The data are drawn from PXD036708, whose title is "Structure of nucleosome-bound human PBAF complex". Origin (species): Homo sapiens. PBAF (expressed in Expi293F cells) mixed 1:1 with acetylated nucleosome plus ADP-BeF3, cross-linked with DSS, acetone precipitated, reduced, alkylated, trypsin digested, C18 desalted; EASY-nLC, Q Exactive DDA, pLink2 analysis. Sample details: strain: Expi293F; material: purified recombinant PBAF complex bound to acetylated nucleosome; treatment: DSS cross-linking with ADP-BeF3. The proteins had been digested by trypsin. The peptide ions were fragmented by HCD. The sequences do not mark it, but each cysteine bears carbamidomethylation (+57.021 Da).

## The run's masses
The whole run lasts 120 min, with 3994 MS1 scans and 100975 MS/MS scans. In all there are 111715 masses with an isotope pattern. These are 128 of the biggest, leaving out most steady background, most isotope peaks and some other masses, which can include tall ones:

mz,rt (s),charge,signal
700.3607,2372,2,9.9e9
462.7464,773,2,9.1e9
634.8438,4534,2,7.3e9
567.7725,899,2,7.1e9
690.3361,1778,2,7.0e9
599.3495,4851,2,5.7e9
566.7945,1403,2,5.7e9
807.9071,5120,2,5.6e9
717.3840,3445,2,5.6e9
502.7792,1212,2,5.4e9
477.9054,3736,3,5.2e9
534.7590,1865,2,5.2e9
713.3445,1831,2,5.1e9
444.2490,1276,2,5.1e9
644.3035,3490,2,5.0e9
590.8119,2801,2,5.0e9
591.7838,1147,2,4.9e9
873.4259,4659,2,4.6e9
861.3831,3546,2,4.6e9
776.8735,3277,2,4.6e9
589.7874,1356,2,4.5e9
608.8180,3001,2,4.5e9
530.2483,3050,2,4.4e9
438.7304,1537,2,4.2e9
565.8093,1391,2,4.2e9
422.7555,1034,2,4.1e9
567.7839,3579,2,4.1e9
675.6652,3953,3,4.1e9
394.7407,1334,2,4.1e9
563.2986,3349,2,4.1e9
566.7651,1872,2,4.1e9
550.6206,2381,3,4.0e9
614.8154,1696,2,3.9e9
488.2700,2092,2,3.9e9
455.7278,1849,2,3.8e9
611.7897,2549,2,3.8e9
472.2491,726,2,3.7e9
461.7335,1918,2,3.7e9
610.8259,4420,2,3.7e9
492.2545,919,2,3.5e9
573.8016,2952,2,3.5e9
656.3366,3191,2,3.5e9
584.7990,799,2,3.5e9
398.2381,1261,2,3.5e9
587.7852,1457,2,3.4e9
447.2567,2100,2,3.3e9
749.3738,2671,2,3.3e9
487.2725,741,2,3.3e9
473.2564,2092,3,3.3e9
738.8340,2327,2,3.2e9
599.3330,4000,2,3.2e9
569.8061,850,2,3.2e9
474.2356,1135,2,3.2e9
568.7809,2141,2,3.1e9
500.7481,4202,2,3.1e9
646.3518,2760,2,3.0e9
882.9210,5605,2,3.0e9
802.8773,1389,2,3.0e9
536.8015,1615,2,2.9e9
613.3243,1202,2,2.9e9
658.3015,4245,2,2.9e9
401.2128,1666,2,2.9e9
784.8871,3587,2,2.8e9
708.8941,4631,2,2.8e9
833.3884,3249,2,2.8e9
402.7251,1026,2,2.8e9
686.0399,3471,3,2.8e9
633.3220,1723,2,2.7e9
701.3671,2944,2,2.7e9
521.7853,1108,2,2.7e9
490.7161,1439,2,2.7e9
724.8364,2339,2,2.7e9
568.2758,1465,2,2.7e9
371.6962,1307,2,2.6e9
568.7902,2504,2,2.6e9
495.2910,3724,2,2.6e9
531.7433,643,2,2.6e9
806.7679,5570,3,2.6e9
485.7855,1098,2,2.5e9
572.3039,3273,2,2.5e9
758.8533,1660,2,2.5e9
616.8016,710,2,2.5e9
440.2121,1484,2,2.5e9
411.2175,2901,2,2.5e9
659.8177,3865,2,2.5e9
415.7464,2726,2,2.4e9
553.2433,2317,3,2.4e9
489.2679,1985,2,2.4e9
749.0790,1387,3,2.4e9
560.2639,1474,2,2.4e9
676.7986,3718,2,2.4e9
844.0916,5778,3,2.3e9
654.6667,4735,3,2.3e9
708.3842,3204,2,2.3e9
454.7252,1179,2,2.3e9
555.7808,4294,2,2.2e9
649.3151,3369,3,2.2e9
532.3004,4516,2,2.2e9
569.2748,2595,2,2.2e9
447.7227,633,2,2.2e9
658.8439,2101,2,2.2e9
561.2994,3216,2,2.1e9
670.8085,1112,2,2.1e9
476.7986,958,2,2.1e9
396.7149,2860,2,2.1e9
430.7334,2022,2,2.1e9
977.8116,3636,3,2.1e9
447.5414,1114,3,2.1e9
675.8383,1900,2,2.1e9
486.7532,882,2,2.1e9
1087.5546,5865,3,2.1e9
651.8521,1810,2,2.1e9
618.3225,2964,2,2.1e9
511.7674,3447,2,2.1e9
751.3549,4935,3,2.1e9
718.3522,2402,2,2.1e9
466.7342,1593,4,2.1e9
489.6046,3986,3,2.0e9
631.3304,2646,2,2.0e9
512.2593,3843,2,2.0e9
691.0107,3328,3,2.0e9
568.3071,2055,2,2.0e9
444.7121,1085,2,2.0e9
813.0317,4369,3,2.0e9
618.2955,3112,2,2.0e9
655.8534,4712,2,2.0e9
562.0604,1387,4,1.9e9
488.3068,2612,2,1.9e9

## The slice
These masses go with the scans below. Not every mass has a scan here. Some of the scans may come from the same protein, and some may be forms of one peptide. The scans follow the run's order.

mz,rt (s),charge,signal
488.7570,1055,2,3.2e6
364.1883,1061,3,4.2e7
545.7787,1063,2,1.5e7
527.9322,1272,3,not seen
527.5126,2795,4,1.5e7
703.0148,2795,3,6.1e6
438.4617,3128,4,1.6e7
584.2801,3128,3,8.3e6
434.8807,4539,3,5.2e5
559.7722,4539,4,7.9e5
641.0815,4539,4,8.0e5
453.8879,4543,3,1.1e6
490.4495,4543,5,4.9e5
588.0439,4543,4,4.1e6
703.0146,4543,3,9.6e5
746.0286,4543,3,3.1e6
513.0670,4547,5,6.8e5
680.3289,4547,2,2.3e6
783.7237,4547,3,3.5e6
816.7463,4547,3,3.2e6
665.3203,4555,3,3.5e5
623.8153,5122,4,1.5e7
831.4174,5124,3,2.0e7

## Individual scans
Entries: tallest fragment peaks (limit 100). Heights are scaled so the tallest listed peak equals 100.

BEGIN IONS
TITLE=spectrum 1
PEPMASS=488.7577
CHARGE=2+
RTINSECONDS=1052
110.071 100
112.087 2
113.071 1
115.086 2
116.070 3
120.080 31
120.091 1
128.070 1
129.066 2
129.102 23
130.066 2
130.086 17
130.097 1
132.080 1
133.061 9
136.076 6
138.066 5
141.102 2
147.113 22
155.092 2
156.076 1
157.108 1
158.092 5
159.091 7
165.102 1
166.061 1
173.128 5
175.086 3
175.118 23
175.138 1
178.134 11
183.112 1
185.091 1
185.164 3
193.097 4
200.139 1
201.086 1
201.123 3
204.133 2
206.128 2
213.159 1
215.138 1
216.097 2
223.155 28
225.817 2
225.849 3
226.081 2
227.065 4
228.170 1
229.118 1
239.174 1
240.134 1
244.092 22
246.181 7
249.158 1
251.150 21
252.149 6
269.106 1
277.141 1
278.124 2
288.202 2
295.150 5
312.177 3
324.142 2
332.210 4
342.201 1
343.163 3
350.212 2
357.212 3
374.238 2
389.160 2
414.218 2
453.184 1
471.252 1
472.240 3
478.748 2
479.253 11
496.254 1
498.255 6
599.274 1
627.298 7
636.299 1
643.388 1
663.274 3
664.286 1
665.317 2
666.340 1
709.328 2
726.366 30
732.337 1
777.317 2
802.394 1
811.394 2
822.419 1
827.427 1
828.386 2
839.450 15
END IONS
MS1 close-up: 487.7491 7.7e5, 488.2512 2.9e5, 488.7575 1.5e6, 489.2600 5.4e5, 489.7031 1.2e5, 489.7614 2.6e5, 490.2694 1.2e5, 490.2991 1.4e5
Interpretation: HLVEWHR, 0.99
Fragment ions:
110.071  immonium H
112.087  immonium R-NH3
157.108  y1-H2O
158.092  y1-NH3
159.091  immonium W
175.118  y1
185.164  LV-CO internal
201.123  VE-CO internal
213.159  LV internal
223.155  a2
229.118  VE internal
240.134  b4^2+
251.150  b2
295.150  y2-NH3
312.177  y2
324.142  WH internal
332.210  b3-H2O
342.201  LVE internal
453.184  EWH internal
498.255  y3
627.298  y4
726.366  y5
802.394  b6
822.419  y6-NH3
839.450  y6

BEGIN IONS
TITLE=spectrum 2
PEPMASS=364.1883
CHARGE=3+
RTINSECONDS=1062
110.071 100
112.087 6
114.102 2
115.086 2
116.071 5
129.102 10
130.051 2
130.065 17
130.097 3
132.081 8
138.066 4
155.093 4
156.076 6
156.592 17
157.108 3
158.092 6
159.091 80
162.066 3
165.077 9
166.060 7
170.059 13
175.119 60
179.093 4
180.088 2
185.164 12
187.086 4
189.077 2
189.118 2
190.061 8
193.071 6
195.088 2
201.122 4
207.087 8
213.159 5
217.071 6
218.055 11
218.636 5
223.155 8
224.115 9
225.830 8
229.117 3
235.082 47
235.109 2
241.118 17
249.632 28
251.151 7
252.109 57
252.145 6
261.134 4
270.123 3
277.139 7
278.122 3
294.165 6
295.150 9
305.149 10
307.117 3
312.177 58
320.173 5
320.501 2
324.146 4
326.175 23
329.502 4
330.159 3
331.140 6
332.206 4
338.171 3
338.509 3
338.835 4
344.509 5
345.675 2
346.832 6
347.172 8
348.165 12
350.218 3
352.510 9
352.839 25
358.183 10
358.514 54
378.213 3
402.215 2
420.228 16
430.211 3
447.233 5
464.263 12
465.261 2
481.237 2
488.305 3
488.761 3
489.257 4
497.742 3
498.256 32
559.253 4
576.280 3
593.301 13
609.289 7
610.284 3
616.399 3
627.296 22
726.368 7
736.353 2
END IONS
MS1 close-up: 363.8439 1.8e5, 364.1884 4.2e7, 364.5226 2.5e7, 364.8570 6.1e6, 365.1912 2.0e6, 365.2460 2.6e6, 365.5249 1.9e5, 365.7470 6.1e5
Compared with scan 1, the neutral mass is about 114.04 Da heavier. The peaks in common include scan 1's y1, y2, y3, y4 and y5.
Interpretation: NHLVEWHR, 0.99
Fragment ions:
110.071  immonium H
112.087  immonium R-NH3
156.592  y2^2+
157.108  y1-H2O
158.092  y1-NH3
159.091  immonium W
175.119  y1
185.164  LV-CO internal
201.122  VE-CO internal
213.159  LV internal
223.155  HL-CO internal
224.115  a2
229.117  VE internal
235.082  b2-NH3
241.118  y3-NH3^2+
249.632  y3^2+
251.151  HL internal
252.109  b2
294.165  y2-H2O
295.150  y2-NH3
305.149  y4-H2O^2+
312.177  y2
324.146  WH internal
326.175  y7^3+
348.165  b3-NH3
350.218  HLV internal
358.183  p-H2O^3+
358.514  p-NH3^3+
420.228  y6^2+
447.233  b4-NH3
464.263  b4
488.761  y7^2+
498.256  y3
576.280  b5-NH3
593.301  b5
609.289  y4-H2O
627.296  y4
726.368  y5

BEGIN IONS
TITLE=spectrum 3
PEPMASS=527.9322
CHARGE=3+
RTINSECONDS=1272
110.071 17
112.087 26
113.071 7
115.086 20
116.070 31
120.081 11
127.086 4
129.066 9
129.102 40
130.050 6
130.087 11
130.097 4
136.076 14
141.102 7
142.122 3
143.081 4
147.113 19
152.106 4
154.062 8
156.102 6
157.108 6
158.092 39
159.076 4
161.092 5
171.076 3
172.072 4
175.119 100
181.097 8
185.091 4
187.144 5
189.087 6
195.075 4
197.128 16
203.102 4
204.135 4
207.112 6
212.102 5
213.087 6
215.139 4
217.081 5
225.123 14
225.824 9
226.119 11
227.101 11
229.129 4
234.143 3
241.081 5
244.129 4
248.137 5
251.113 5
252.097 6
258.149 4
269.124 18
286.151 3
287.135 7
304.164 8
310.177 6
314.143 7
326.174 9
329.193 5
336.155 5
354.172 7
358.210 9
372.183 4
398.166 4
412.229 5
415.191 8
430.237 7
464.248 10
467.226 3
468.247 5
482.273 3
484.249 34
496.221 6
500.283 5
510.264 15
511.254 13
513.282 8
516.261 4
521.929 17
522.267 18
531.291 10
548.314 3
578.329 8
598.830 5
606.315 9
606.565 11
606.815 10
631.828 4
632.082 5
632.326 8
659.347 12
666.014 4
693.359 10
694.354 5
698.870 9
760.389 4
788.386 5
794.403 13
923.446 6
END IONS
Interpretation: RTATTQETDGFQVK, 0.99
Fragment ions:
112.087  immonium R-NH3
120.081  immonium F
129.102  y1-H2O
130.087  y1-NH3
147.113  y1
207.112  b4-NH3^2+
329.193  b3
412.229  b4-H2O
430.237  b4
513.282  b5-H2O
521.929  p-H2O^3+
522.267  p-H2O^3+ iso1
531.291  b5
578.329  y5
659.347  b6
693.359  y6
760.389  a7
788.386  b7
794.403  y7
923.446  y8

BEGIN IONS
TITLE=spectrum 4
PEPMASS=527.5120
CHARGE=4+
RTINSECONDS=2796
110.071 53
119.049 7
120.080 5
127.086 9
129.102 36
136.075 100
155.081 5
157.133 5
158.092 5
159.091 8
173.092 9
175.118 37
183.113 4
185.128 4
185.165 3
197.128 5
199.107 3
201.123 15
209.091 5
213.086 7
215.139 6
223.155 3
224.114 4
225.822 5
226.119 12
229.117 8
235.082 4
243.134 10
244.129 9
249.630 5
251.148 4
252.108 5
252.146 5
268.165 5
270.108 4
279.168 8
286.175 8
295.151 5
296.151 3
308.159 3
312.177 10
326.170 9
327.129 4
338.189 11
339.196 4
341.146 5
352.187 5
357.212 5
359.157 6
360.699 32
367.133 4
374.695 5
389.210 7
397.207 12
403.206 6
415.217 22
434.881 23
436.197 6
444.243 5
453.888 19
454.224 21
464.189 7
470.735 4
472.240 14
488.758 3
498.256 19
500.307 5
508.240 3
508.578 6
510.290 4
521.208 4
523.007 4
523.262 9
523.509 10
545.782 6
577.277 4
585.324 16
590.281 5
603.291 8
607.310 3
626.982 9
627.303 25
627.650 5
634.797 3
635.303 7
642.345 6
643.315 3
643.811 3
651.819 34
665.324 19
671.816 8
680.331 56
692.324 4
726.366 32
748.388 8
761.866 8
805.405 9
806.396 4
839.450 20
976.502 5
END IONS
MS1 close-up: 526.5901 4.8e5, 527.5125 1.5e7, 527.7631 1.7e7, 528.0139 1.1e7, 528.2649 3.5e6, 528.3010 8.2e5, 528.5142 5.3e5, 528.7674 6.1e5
Relative to scan 2, the neutral mass is about 1016.48 Da heavier. Recurring here: that scan's y1, y2, y3, y3^2+, y4, y5, y7^2+ and y7^3+.
Interpretation: LDKDLYGPDNHLVEWHR, 0.99
Fragment ions:
110.071  immonium H
127.086  GP-CO internal
136.075  immonium Y
155.081  GP internal
158.092  y1-NH3
159.091  immonium W
175.118  y1
201.123  a2
213.086  PD internal
223.155  HL-CO internal
224.114  NH-CO internal
229.117  b2
244.129  DK internal
249.630  y3^2+
251.148  HL internal
252.108  NH internal
270.108  GPD internal
295.151  y2-NH3
312.177  y2
326.170  y7^3+
327.129  PDN internal
357.212  b3
359.157  DKD internal
367.133  DNH internal
374.695  b6^2+
403.206  b7^2+
434.881  y10^3+
444.243  a4
453.888  y11^3+
454.224  b4-H2O
464.189  PDNH internal
472.240  b4
488.758  y7^2+
498.256  y3
508.240  y12^3+
508.578  y12^3+ iso1
523.007  p-H2O^4+
523.262  p-NH3^4+
523.509  p-NH3^4+ iso1
545.782  y8^2+
585.324  b5
603.291  y9^2+
626.982  y15^3+
627.303  y4
634.797  b11^2+
651.819  y10^2+
665.324  y16^3+
671.816  y11-NH3^2+
680.331  y11^2+
726.366  y5
748.388  b6
761.866  y12^2+
805.405  b7
839.450  y6
976.502  y7

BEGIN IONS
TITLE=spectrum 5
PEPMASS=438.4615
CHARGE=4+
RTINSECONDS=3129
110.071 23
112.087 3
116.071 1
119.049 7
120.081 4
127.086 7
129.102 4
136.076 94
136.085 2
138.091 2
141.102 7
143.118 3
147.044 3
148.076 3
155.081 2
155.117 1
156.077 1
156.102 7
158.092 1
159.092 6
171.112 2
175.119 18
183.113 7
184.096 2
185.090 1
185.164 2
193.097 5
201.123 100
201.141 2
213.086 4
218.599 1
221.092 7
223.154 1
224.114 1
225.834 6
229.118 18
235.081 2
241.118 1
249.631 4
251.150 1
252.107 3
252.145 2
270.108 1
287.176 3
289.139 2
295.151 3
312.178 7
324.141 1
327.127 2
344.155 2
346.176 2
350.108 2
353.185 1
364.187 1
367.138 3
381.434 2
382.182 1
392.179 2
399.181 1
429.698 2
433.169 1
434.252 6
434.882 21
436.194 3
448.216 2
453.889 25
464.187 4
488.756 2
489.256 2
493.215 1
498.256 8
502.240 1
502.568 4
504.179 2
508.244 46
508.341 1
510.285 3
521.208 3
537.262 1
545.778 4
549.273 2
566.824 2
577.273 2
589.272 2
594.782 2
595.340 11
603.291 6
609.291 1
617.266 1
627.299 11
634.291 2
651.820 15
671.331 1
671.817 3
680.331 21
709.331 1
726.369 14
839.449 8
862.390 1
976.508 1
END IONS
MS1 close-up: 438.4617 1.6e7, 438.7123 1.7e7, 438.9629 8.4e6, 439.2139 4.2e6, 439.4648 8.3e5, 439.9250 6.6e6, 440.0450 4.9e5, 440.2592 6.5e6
Compared with scan 4, the neutral mass is about 356.20 Da lighter. The peaks in common include scan 4's y7^2+, y8^2+, y9^2+, y10^2+, y10^3+, y11^2+, y11^3+ and y12^3+. Shifted by that mass: that scan's b5 to 229.118 (b2 here), b6 to 392.179 (b3 here).
Interpretation: DLYGPDNHLVEWHR, 0.99
Fragment ions:
110.071  immonium H
112.087  immonium R-NH3
127.086  GP-CO internal
136.076  immonium Y
155.081  GP internal
158.092  y1-NH3
159.092  immonium W
175.119  y1
185.090  PD-CO internal
193.097  YG-CO internal
201.123  a2
213.086  PD internal
221.092  YG internal
223.154  HL-CO internal
224.114  NH-CO internal
229.118  b2
241.118  y3-NH3^2+
249.631  y3^2+
251.150  HL internal
252.107  NH internal
270.108  GPD internal
295.151  y2-NH3
312.178  y2
327.127  PDN internal
364.187  y8^3+
367.138  DNH internal
381.434  y12^4+
392.179  b3
433.169  YGPD internal
434.882  y10^3+
453.889  y11^3+
464.187  PDNH internal
488.756  y7^2+
489.256  y7^2+ iso1
498.256  y3
508.244  y12^3+
537.262  y8-NH3^2+
545.778  y8^2+
577.273  PDNHL internal
594.782  y9-NH3^2+
603.291  y9^2+
609.291  y4-H2O
627.299  y4
651.820  y10^2+
671.331  y11-H2O^2+
671.817  y11-NH3^2+
680.331  y11^2+
726.369  y5
839.449  y6
976.508  y7

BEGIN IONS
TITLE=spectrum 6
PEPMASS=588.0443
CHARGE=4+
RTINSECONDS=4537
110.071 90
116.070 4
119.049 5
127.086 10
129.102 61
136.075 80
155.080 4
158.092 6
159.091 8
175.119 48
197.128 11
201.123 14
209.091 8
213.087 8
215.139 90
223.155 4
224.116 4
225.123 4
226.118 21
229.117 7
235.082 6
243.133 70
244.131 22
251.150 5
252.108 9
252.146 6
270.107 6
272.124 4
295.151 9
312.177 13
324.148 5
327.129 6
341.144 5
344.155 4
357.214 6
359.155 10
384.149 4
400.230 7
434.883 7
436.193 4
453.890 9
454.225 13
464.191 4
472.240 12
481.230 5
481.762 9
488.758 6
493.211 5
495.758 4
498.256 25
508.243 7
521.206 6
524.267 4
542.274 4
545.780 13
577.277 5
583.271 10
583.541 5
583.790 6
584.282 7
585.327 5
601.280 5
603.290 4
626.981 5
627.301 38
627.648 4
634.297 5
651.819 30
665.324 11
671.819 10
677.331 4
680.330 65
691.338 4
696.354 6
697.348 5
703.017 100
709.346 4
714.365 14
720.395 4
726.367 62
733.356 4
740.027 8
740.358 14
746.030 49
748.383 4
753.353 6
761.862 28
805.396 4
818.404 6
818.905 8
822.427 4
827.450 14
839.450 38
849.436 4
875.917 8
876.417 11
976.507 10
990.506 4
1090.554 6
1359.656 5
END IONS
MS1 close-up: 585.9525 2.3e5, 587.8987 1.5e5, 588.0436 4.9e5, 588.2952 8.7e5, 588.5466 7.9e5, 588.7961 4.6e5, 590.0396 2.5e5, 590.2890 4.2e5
Compared with scan 4, the neutral mass is about 242.13 Da heavier. Recurring here: that scan's y10^2+, y10^3+, y11^2+, y11^3+, y12^2+, y12^3+, y15^3+ and y16^3+. Moved by the same mass, divided by the ion's charge: scan 4's b4 to 714.365 (b6 here), b5 to 827.450 (b7 here), b6 to 990.506 (b8 here), b6^2+ to 495.758 (b8^2+ here), b7^2+ to 524.267 (b9^2+ here).
Interpretation: IELDKDLYGPDNHLVEWHR, 0.99
Fragment ions:
110.071  immonium H
127.086  GP-CO internal
136.075  immonium Y
155.080  GP internal
158.092  y1-NH3
159.091  immonium W
175.119  y1
201.123  LD-CO internal
213.087  PD internal
215.139  a2
223.155  HL-CO internal
224.116  NH-CO internal
225.123  b2-H2O
229.117  LD internal
243.133  b2
244.131  DK internal
251.150  HL internal
252.108  NH internal
270.107  GPD internal
295.151  y2-NH3
312.177  y2
324.148  WH internal
327.129  PDN internal
357.214  LDK internal
359.155  DKD internal
384.149  GPDN internal
434.883  y10^3+
453.890  y11^3+
454.225  y11^3+ iso1
464.191  PDNH internal
472.240  LDKD internal
481.230  y3-NH3
488.758  y7^2+
495.758  b8^2+
498.256  y3
508.243  y12^3+
524.267  b9^2+
545.780  y8^2+
583.541  p-H2O^4+
583.790  p-NH3^4+
584.282  y14^3+
603.290  y9^2+
626.981  y15^3+
627.301  y4
651.819  y10^2+
665.324  y16^3+
671.819  y11-NH3^2+
680.330  y11^2+
696.354  b6-H2O
703.017  y17^3+
709.346  y5-NH3
714.365  b6
726.367  y5
746.030  y18^3+
753.353  y12-NH3^2+
761.862  y12^2+
818.404  y13^2+
818.905  y13^2+ iso1
822.427  y6-NH3
827.450  b7
839.450  y6
875.917  y14^2+
876.417  y14^2+ iso1
976.507  y7
990.506  b8
1090.554  y8
1359.656  y11

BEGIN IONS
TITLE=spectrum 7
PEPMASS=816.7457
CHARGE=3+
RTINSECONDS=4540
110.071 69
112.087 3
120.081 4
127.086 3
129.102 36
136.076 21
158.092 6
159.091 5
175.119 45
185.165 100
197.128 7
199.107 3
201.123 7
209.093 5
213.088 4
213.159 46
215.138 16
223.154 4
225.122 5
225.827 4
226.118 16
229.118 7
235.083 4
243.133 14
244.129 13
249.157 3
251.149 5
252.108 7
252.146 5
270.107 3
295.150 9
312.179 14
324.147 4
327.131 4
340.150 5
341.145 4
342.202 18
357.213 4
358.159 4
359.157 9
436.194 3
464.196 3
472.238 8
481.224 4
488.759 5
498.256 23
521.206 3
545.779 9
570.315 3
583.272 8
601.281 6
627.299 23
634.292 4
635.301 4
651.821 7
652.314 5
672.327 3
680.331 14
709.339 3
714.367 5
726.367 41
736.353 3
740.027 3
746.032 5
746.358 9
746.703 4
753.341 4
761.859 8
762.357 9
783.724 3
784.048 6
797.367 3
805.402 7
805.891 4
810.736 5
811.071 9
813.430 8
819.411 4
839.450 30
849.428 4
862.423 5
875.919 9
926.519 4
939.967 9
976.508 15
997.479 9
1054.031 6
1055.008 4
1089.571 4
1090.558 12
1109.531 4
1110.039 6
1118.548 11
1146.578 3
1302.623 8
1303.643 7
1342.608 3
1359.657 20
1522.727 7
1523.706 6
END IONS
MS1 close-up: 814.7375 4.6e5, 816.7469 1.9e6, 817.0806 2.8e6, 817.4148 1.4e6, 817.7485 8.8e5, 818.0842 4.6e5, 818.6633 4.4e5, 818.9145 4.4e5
Compared with scan 6, the neutral mass is about 99.07 Da heavier. The peaks in common include that scan's y8, y8^2+, y10^2+, y11, y11^2+, y12^2+, y14^2+ and y18^3+. Moved by the same mass: that scan's b2 to 342.202 (b3 here), b6 to 813.430 (b7 here), b7 to 926.519 (b8 here), b8 to 1089.571 (b9 here).
Interpretation: VIELDKDLYGPDNHLVEWHR, 0.99
Fragment ions:
110.071  immonium H
112.087  immonium R-NH3
136.076  immonium Y
158.092  y1-NH3
159.091  immonium W
175.119  y1
185.165  a2
201.123  LD-CO internal
213.088  PD internal
213.159  b2
215.138  IE-CO internal
223.154  HL-CO internal
225.122  IE-H2O internal
229.118  LD internal
243.133  IE internal
244.129  DK internal
251.149  HL internal
252.108  NH internal
270.107  GPD internal
295.150  y2-NH3
312.179  y2
324.147  WH internal
327.131  PDN internal
340.150  ELD-H2O internal
342.202  b3
357.213  LDK internal
358.159  ELD internal
359.157  DKD internal
472.238  LDKD internal
481.224  y3-NH3
488.759  y7^2+
498.256  y3
545.779  y8^2+
570.315  b5
627.299  y4
651.821  y10^2+
680.331  y11^2+
709.339  y5-NH3
726.367  y5
746.032  y18^3+
753.341  y12-NH3^2+
761.859  y12^2+
762.357  y12^2+ iso1
783.724  y19^3+
805.402  b14^2+
810.736  p-H2O^3+
811.071  p-NH3^3+
813.430  b7
839.450  y6
875.919  y14^2+
926.519  b8
939.967  y15^2+
976.508  y7
997.479  y16^2+
1054.031  y17^2+
1089.571  b9
1090.558  y8
1109.531  y18-H2O^2+
1110.039  y18-NH3^2+
1118.548  y18^2+
1302.623  y10
1359.657  y11
1522.727  y12

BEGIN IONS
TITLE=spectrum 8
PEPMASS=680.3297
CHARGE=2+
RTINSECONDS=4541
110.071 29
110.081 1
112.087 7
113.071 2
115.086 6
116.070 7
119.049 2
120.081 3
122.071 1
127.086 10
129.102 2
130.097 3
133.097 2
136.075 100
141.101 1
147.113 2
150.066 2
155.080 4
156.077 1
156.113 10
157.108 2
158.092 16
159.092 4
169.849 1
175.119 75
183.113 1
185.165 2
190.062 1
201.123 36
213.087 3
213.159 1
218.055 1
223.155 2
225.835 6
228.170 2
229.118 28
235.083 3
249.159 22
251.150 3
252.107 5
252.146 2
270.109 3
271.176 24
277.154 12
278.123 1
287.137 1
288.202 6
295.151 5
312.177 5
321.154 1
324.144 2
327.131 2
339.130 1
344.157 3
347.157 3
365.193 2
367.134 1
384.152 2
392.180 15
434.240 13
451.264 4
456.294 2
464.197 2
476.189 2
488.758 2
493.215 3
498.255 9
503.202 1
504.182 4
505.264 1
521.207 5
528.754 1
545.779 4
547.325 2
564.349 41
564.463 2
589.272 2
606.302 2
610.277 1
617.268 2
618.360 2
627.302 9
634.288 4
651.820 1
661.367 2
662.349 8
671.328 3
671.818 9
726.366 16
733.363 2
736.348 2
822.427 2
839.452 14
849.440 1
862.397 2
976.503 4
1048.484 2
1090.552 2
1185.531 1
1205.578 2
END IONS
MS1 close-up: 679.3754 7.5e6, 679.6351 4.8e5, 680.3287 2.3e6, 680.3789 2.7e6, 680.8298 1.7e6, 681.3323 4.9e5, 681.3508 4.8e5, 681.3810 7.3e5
Against scan 2, the neutral mass is about 269.10 Da heavier. The peaks in common include scan 2's y1, y2, y3, y4, y5 and y7^2+. Shifted by that mass: scan 2's b2 to 521.207 (b5 here), b4 to 733.363 (b7 here), b5 to 862.397 (b8 here).
Interpretation: GPDNHLVEWHR, 0.99
Fragment ions:
110.071  immonium H
112.087  immonium R-NH3
127.086  a2
155.080  b2
157.108  y1-H2O
158.092  y1-NH3
159.092  immonium W
175.119  y1
252.107  b5-H2O^2+
270.109  b3
295.151  y2-NH3
312.177  y2
327.131  PDN internal
365.193  NHL internal
367.134  DNH internal
384.152  b4
488.758  y7^2+
493.215  a5
498.255  y3
503.202  b5-H2O
504.182  b5-NH3
521.207  b5
545.779  y8^2+
606.302  a6
610.277  y4-NH3
617.268  b6-NH3
627.302  y4
634.288  b6
651.820  y10^2+
671.328  p-H2O^2+
671.818  p-NH3^2+
726.366  y5
733.363  b7
822.427  y6-NH3
839.452  y6
862.397  b8
976.503  y7
1048.484  b9
1090.552  y8
1185.531  b10
1205.578  y9

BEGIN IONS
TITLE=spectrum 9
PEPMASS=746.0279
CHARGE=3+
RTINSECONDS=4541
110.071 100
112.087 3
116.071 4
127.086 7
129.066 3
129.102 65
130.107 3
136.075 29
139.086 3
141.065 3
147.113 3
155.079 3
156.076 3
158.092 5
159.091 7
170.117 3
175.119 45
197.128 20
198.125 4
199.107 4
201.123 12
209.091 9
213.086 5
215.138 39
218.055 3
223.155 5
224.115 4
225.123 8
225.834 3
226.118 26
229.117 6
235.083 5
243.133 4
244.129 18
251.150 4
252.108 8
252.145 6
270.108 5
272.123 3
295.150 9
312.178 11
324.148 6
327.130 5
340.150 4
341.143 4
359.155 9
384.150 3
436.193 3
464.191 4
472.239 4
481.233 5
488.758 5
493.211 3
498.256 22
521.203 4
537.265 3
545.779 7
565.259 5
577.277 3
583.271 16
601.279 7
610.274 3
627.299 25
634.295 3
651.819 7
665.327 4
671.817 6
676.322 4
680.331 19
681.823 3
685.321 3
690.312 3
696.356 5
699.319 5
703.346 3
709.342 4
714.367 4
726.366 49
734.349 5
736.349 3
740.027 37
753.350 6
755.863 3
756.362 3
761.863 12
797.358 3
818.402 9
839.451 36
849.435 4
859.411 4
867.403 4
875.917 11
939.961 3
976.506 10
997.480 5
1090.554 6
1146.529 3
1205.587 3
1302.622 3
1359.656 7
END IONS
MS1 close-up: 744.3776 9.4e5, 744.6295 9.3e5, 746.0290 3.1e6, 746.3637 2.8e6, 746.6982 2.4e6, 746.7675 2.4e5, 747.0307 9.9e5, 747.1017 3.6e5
Against scan 6, this peptide measures about 113.09 Da lighter. The two peak together, so the shorter may have broken off the longer in the ion source. Recurring here: that scan's y8, y8^2+, y10^2+, y11, y11^2+, y12^2+, y13^2+ and y14^2+. Shifted by that mass: scan 6's b6 to 601.279 (b5 here), b7 to 714.367 (b6 here).
Interpretation: ELDKDLYGPDNHLVEWHR, 0.99
Fragment ions:
110.071  immonium H
112.087  immonium R-NH3
136.075  immonium Y
158.092  y1-NH3
159.091  immonium W
175.119  y1
201.123  LD-CO internal
213.086  PD internal
215.138  a2
223.155  HL-CO internal
224.115  NH-CO internal
225.123  b2-H2O
229.117  LD internal
243.133  b2
244.129  DK internal
251.150  HL internal
252.108  NH internal
270.108  GPD internal
295.150  y2-NH3
312.178  y2
327.130  PDN internal
340.150  b3-H2O
359.155  DKD internal
384.150  GPDN internal
464.191  PDNH internal
472.239  LDKD internal
481.233  y3-NH3
488.758  y7^2+
498.256  y3
537.265  y8-NH3^2+
545.779  y8^2+
565.259  b10-NH3^2+
583.271  b5-H2O
601.279  b5
610.274  y4-NH3
627.299  y4
651.819  y10^2+
671.817  y11-NH3^2+
680.331  y11^2+
690.312  b12-H2O^2+
696.356  b6-H2O
699.319  b12^2+
709.342  y5-NH3
714.367  b6
726.366  y5
740.027  p-H2O^3+
753.350  y12-NH3^2+
755.863  b13^2+
756.362  b13^2+ iso1
761.863  y12^2+
818.402  y13^2+
839.451  y6
859.411  b7-H2O
867.403  y14-NH3^2+
875.917  y14^2+
939.961  y15^2+
976.506  y7
997.480  y16^2+
1090.554  y8
1146.529  b10
1205.587  y9
1302.622  y10
1359.656  y11

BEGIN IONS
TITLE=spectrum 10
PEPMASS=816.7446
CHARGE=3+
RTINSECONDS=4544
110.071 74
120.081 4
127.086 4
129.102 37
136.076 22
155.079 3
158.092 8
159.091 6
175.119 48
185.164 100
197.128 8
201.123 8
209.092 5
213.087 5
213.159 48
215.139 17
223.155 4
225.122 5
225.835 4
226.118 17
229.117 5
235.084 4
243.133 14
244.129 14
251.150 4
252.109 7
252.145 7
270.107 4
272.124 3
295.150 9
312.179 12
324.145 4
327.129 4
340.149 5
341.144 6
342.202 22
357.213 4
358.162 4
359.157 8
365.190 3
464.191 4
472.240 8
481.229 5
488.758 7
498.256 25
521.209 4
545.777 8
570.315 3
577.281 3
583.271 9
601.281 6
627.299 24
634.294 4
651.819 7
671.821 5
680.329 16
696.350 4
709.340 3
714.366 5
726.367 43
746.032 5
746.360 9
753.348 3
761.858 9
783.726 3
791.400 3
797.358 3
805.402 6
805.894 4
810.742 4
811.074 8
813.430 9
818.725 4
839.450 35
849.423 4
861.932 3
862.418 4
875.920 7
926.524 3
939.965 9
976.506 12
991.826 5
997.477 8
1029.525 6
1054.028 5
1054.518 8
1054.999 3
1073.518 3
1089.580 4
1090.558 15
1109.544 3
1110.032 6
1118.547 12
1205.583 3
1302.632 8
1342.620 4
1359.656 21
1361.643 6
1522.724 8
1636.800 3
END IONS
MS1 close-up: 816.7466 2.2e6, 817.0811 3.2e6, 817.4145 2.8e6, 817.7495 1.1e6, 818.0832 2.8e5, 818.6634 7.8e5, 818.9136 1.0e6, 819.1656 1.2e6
The same precursor as scan 7 and at about the same time. The peaks in common include that scan's y12^2+, y14^2+, y15^2+, y16^2+, y17^2+, y18^2+, y18^3+ and y19^3+.
Interpretation: VIELDKDLYGPDNHLVEWHR, 0.99
Fragment ions:
110.071  immonium H
136.076  immonium Y
158.092  y1-NH3
159.091  immonium W
175.119  y1
185.164  a2
201.123  LD-CO internal
213.087  PD internal
213.159  b2
215.139  IE-CO internal
223.155  HL-CO internal
225.122  IE-H2O internal
229.117  LD internal
243.133  IE internal
244.129  DK internal
251.150  HL internal
252.109  NH internal
270.107  GPD internal
295.150  y2-NH3
312.179  y2
324.145  WH internal
327.129  PDN internal
340.149  ELD-H2O internal
342.202  b3
357.213  LDK internal
358.162  ELD internal
359.157  DKD internal
365.190  NHL internal
464.191  PDNH internal
472.240  LDKD internal
481.229  y3-NH3
488.758  y7^2+
498.256  y3
545.777  y8^2+
570.315  b5
627.299  y4
651.819  y10^2+
671.821  y11-NH3^2+
680.329  y11^2+
709.340  y5-NH3
726.367  y5
746.032  y18^3+
746.360  y18^3+ iso1
753.348  y12-NH3^2+
761.858  y12^2+
783.726  y19^3+
805.402  b14^2+
810.742  p-H2O^3+
811.074  p-NH3^3+
813.430  b7
839.450  y6
861.932  b15^2+
875.920  y14^2+
926.524  b8
939.965  y15^2+
976.506  y7
997.477  y16^2+
1054.028  y17^2+
1073.518  y8-NH3
1089.580  b9
1090.558  y8
1109.544  y18-H2O^2+
1110.032  y18-NH3^2+
1118.547  y18^2+
1205.583  y9
1302.632  y10
1342.620  y11-NH3
1359.656  y11
1522.724  y12

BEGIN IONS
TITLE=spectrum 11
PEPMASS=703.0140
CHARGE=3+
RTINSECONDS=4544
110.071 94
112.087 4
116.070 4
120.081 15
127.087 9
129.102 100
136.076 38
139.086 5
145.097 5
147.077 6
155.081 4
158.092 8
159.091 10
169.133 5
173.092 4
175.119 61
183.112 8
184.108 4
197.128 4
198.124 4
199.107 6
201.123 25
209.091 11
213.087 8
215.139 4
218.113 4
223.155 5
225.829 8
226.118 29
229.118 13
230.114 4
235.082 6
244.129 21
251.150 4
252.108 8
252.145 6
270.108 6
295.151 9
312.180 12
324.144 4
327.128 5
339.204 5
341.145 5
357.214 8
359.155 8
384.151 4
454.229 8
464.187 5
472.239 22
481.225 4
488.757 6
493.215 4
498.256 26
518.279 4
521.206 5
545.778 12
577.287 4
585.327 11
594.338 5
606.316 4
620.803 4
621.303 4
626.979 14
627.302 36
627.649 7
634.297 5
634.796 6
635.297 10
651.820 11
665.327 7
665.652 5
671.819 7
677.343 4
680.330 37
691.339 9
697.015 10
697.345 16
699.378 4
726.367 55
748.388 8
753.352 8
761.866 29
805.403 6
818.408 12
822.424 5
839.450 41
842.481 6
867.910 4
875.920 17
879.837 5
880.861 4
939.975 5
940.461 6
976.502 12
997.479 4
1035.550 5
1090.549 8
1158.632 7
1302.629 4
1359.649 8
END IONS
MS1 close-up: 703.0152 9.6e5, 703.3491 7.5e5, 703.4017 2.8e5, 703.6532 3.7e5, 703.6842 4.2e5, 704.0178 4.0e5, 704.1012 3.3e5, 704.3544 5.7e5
The same neutral mass as scan 4, in a different charge state, but 29 min later. Shared peaks include that scan's y6, y7, y7^2+, y8^2+, y10^2+, y11^2+, y12^2+ and y15^3+.
Interpretation: LDKDLYGPDNHLVEWHR, 0.99
Fragment ions:
110.071  immonium H
112.087  immonium R-NH3
127.087  GP-CO internal
136.076  immonium Y
155.081  GP internal
158.092  y1-NH3
159.091  immonium W
175.119  y1
201.123  a2
213.087  PD internal
223.155  HL-CO internal
229.118  b2
244.129  DK internal
251.150  HL internal
252.108  NH internal
270.108  GPD internal
295.151  y2-NH3
312.180  y2
324.144  WH internal
327.128  PDN internal
339.204  b3-H2O
357.214  b3
359.155  DKD internal
384.151  GPDN internal
454.229  b4-H2O
464.187  PDNH internal
472.239  b4
481.225  y3-NH3
488.757  y7^2+
498.256  y3
545.778  y8^2+
585.327  b5
626.979  y15^3+
627.302  y4
634.796  b11^2+
651.820  y10^2+
671.819  y11-NH3^2+
680.330  y11^2+
691.339  b12^2+
697.015  p-H2O^3+
697.345  p-NH3^3+
726.367  y5
748.388  b6
753.352  y12-NH3^2+
761.866  y12^2+
805.403  b7
818.408  y13^2+
822.424  y6-NH3
839.450  y6
875.920  y14^2+
939.975  y15^2+
976.502  y7
997.479  y16^2+
1090.549  y8
1302.629  y10
1359.649  y11

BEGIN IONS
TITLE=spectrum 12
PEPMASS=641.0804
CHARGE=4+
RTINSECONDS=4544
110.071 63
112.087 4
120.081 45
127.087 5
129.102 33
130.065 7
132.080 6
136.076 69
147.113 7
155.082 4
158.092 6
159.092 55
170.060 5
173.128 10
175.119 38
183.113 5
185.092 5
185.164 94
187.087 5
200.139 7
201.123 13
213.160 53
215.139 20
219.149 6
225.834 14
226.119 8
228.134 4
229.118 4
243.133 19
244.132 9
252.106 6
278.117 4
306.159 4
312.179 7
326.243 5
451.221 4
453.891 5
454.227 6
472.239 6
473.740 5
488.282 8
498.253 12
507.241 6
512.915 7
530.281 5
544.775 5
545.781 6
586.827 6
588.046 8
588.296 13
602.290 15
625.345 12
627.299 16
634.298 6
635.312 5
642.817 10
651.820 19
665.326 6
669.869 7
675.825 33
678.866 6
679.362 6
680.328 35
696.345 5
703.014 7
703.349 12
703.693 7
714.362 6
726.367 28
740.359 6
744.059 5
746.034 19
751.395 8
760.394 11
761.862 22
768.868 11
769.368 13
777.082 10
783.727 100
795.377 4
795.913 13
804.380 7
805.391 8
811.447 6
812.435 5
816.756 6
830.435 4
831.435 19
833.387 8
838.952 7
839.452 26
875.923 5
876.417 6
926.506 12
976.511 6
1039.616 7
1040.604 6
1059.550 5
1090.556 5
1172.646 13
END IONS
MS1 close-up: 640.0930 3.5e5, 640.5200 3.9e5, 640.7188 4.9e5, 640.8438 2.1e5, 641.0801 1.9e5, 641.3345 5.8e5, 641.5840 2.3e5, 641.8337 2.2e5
Against scan 7, this peptide measures about 113.08 Da heavier. Shared peaks include that scan's y8, y8^2+, y10^2+, y11^2+, y12^2+, y14^2+, y18^3+ and y19^3+. Shifted by that mass: scan 7's b2 to 326.243 (b3 here), b7 to 926.506 (b8 here), b8 to 1039.616 (b9 here).
Interpretation: LVIELDKDLYGPDNHLVEWHR, 0.99
Fragment ions:
110.071  immonium H
112.087  immonium R-NH3
127.087  GP-CO internal
136.076  immonium Y
155.082  GP internal
158.092  y1-NH3
159.092  immonium W
175.119  y1
185.164  a2
201.123  LD-CO internal
213.160  b2
215.139  IE-CO internal
229.118  LD internal
243.133  IE internal
252.106  NH internal
312.179  y2
326.243  b3
453.891  y11^3+
454.227  y11^3+ iso1
472.239  LDKD internal
498.253  y3
545.781  y8^2+
588.046  y19^4+
588.296  y19^4+ iso1
627.299  y4
642.817  y10-H2O^2+
651.820  y10^2+
665.326  y16^3+
669.869  b12-H2O^2+
678.866  b12^2+
679.362  b12^2+ iso1
680.328  y11^2+
703.014  y17^3+
703.349  y17^3+ iso1
726.367  y5
746.034  y18^3+
761.862  y12^2+
783.727  y19^3+
816.756  y20^3+
839.452  y6
875.923  y14^2+
926.506  b8
976.511  y7
1039.616  b9
1090.556  y8

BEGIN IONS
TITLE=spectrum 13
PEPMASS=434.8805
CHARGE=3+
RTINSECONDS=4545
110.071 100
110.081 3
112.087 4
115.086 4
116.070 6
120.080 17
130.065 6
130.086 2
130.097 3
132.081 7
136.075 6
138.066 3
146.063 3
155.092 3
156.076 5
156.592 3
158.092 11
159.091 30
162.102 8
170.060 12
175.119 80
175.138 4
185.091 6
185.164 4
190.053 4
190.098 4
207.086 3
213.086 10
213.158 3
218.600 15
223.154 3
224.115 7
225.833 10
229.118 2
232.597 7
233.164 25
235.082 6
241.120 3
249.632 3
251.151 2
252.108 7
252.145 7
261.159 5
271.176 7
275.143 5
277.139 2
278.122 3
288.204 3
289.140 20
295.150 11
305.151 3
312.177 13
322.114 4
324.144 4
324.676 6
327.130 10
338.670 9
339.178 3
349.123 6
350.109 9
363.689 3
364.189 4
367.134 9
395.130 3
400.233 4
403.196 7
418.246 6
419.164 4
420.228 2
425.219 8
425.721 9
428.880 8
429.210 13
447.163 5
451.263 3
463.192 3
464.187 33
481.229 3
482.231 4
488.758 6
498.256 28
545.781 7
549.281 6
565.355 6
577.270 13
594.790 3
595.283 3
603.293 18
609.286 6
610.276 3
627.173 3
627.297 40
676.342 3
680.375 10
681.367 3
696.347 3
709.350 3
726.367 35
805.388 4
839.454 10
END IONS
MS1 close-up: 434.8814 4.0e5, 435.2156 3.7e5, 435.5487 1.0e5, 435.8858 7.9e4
Against scan 8, this peptide measures about 57.03 Da lighter. The peaks in common include scan 8's y1, y2, y3, y4, y5, y6, y7^2+ and y8^2+. Shifted by that mass: that scan's b3 to 213.086 (b2 here), b4 to 327.130 (b3 here), b5 to 464.187 (b4 here), b6 to 577.270 (b5 here), b7 to 676.342 (b6 here).
Interpretation: PDNHLVEWHR, 0.99
Fragment ions:
110.071  immonium H
112.087  immonium R-NH3
156.592  y2^2+
158.092  y1-NH3
159.091  immonium W
175.119  y1
185.091  a2
185.164  LV-CO internal
213.086  b2
213.158  LV internal
223.154  HL-CO internal
224.115  NH-CO internal
229.118  VE internal
232.597  b4^2+
241.120  y3-NH3^2+
249.632  y3^2+
251.151  HL internal
252.108  NH internal
289.140  b5^2+
295.150  y2-NH3
305.151  y4-H2O^2+
312.177  y2
324.144  WH internal
327.130  b3
338.670  b6^2+
363.689  y5^2+
364.189  y8^3+
367.134  DNH internal
403.196  b7^2+
420.228  y6^2+
428.880  p-H2O^3+
429.210  p-NH3^3+
447.163  b4-NH3
464.187  b4
481.229  y3-NH3
488.758  y7^2+
498.256  y3
545.781  y8^2+
577.270  b5
603.293  y9^2+
609.286  y4-H2O
610.276  y4-NH3
627.297  y4
676.342  b6
726.367  y5
805.388  b7
839.454  y6

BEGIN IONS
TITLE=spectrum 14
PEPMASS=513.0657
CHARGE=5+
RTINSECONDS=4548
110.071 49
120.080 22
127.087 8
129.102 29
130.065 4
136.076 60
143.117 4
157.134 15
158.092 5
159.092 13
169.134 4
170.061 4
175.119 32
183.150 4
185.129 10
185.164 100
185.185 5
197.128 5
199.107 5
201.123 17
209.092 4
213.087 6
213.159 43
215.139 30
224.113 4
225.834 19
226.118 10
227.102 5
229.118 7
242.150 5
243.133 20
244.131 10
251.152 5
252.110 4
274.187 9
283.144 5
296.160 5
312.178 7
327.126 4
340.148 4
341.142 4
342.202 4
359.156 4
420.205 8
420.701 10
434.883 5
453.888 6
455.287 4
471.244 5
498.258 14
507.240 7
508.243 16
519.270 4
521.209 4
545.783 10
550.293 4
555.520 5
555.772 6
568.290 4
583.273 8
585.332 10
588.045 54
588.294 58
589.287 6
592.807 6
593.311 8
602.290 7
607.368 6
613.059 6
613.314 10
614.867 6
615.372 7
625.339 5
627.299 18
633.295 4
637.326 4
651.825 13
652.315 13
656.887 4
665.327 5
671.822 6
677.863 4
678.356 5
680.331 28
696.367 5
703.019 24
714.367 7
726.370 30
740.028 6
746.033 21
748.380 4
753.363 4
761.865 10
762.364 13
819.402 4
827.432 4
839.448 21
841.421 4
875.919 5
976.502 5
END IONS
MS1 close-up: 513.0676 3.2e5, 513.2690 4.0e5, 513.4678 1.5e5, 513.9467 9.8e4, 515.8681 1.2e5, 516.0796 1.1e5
The same neutral mass as scan 12, in a different charge state and at about the same time. The peaks in common include that scan's y10^2+, y11^2+, y11^3+, y12^2+, y14^2+, y16^3+, y17^3+ and y18^3+.
Interpretation: LVIELDKDLYGPDNHLVEWHR, 0.99
Fragment ions:
110.071  immonium H
136.076  immonium Y
158.092  y1-NH3
159.092  immonium W
175.119  y1
185.164  a2
201.123  LD-CO internal
213.087  PD internal
213.159  b2
215.139  IE-CO internal
224.113  NH-CO internal
229.118  LD internal
243.133  IE internal
244.131  DK internal
251.152  HL internal
252.110  NH internal
312.178  y2
342.202  VIE internal
359.156  DKD internal
434.883  y10^3+
453.888  y11^3+
455.287  b4
471.244  IELD internal
498.258  y3
508.243  y12^3+
545.783  y8^2+
627.299  y4
651.825  y10^2+
665.327  y16^3+
671.822  y11-NH3^2+
680.331  y11^2+
703.019  y17^3+
726.370  y5
746.033  y18^3+
761.865  y12^2+
762.364  y12^2+ iso1
839.448  y6
875.919  y14^2+
976.502  y7

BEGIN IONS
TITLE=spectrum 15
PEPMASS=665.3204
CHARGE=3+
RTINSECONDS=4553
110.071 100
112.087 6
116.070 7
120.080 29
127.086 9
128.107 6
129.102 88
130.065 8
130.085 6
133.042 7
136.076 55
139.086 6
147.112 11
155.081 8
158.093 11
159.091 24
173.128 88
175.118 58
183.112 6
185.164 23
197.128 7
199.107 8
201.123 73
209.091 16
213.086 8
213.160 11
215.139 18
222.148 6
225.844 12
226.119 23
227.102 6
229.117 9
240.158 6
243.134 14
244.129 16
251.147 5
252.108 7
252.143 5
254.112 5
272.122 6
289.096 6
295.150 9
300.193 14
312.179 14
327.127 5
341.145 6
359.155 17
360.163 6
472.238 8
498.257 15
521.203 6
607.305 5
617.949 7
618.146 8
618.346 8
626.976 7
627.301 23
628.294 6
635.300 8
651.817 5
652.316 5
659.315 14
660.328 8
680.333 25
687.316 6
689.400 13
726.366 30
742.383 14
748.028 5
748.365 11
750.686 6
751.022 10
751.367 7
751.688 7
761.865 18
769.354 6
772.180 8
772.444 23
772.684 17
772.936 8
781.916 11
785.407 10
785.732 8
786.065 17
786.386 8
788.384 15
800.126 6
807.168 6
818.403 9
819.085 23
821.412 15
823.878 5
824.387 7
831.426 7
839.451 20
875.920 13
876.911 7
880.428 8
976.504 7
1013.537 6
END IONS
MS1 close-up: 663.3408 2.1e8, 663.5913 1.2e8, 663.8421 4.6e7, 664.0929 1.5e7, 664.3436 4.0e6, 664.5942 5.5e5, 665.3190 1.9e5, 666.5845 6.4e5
Relative to scan 4, this peptide measures about 113.08 Da lighter. The peaks in common include that scan's y4, y5, y6, y7, y10^2+, y11^2+, y12^2+ and y15^3+. Moved by the same mass: scan 4's b3 to 244.129 (b2 here), b4 to 359.155 (b3 here), b5 to 472.238 (b4 here), b6 to 635.300 (b5 here).
Interpretation: DKDLYGPDNHLVEWHR, 0.99
Fragment ions:
110.071  immonium H
112.087  immonium R-NH3
136.076  immonium Y
158.093  y1-NH3
159.091  immonium W
175.118  y1
226.119  b2-H2O
227.102  b2-NH3
244.129  b2
295.150  y2-NH3
312.179  y2
327.127  PDN internal
341.145  b3-H2O
359.155  b3
472.238  b4
498.257  y3
607.305  a5
626.976  y15^3+
627.301  y4
635.300  b5
651.817  y10^2+
652.316  y10^2+ iso1
659.315  p-H2O^3+
680.333  y11^2+
726.366  y5
761.865  y12^2+
818.403  y13^2+
839.451  y6
875.920  y14^2+
976.504  y7

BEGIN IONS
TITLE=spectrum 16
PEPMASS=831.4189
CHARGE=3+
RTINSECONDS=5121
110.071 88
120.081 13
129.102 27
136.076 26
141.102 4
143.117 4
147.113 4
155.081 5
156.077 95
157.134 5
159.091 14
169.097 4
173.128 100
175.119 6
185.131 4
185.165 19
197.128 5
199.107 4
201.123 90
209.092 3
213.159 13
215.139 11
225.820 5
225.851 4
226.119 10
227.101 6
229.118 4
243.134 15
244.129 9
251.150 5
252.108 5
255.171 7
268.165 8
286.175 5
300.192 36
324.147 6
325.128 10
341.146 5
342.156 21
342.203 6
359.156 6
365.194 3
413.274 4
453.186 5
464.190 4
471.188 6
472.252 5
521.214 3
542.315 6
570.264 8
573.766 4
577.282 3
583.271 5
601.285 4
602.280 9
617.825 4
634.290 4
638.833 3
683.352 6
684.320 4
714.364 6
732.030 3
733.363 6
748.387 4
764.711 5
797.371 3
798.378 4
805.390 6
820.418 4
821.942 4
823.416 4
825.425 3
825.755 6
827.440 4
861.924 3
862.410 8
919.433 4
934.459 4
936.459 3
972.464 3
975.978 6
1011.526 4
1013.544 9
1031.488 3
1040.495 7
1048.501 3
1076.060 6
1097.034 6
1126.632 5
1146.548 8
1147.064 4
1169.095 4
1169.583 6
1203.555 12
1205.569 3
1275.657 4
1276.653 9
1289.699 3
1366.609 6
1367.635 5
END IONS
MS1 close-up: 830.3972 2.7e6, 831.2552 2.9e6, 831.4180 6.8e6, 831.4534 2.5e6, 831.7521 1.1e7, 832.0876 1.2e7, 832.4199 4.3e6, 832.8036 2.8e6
Interpretation: SLVIELDKDLYGPDNHLVEWH, 0.99
Fragment ions:
110.071  immonium H
136.076  immonium Y
155.081  GP internal
156.077  y1
159.091  immonium W
173.128  a2
185.165  LV-CO internal
201.123  b2
213.159  LV internal
215.139  IE-CO internal
227.101  y3-H2O^2+
229.118  LD internal
243.134  IE internal
244.129  DK internal
251.150  HL internal
252.108  NH internal
300.192  b3
324.147  y2-H2O
342.156  y2
342.203  VIE internal
359.156  DKD internal
365.194  NHL internal
413.274  b4
453.186  y3-H2O
464.190  PDNH internal
542.315  b5
570.264  y4
573.766  y9^2+
602.280  y10^2+
683.352  y5
764.711  y19^3+
820.418  y6
825.425  p-H2O^3+
825.755  p-NH3^3+
861.924  y14^2+
919.433  y15^2+
934.459  y7
975.978  y16^2+
1011.526  b18^2+
1013.544  b9
1031.488  y8-H2O
1040.495  y17^2+
1076.060  b19^2+
1097.034  y18^2+
1126.632  b10
1146.548  y9
1169.095  b20^2+
1203.555  y10
1289.699  b11
1366.609  y11

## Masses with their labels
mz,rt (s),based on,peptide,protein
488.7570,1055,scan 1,HLVEWHR,SMARCD1 (or a close relative)
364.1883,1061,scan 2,NHLVEWHR,SMARCD1 (or a close relative)
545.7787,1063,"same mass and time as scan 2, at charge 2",NHLVEWHR,SMARCD1 (or a close relative)
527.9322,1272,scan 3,RTATTQETDGFQVK,SMARCD1
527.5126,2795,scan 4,LDKDLYGPDNHLVEWHR,SMARCD1 (or a close relative)
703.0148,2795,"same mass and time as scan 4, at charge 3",LDKDLYGPDNHLVEWHR,SMARCD1 (or a close relative)
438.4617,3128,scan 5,DLYGPDNHLVEWHR,SMARCD1 (or a close relative)
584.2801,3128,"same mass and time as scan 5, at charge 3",DLYGPDNHLVEWHR,SMARCD1 (or a close relative)
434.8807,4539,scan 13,PDNHLVEWHR,SMARCD1 (or a close relative)
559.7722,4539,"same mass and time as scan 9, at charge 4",ELDKDLYGPDNHLVEWHR,SMARCD1 (or a close relative)
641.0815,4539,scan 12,LVIELDKDLYGPDNHLVEWHR,SMARCD1 (or a close relative)
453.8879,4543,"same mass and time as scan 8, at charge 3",GPDNHLVEWHR,SMARCD1 (or a close relative)
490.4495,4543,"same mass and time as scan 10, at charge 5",VIELDKDLYGPDNHLVEWHR,SMARCD1 (or a close relative)
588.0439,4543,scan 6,IELDKDLYGPDNHLVEWHR,SMARCD1 (or a close relative)
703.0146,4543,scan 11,LDKDLYGPDNHLVEWHR,SMARCD1 (or a close relative)
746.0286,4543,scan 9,ELDKDLYGPDNHLVEWHR,SMARCD1 (or a close relative)
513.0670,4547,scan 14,LVIELDKDLYGPDNHLVEWHR,SMARCD1 (or a close relative)
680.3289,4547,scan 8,GPDNHLVEWHR,SMARCD1 (or a close relative)
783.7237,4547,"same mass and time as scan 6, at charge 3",IELDKDLYGPDNHLVEWHR,SMARCD1 (or a close relative)
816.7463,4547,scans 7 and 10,VIELDKDLYGPDNHLVEWHR,SMARCD1 (or a close relative)
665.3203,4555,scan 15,DKDLYGPDNHLVEWHR,SMARCD1 (or a close relative)
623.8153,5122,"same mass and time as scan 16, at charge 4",SLVIELDKDLYGPDNHLVEWH,SMARCD1 (or a close relative)
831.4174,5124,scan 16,SLVIELDKDLYGPDNHLVEWH,SMARCD1 (or a close relative)

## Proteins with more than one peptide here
- Scans 1, 2, 3, 4, 5, 6, 7, 8, 9, 10, 11, 12, 13, 14, 15 and 16: 13 peptides of SWI/SNF-related matrix-associated actin-dependent regulator of chromatin subfamily D member 1 (SMARCD1, Q96GM5). These scans cover residues 239-273 of its 515 residues. 12 of the peptides could also come from a close relative.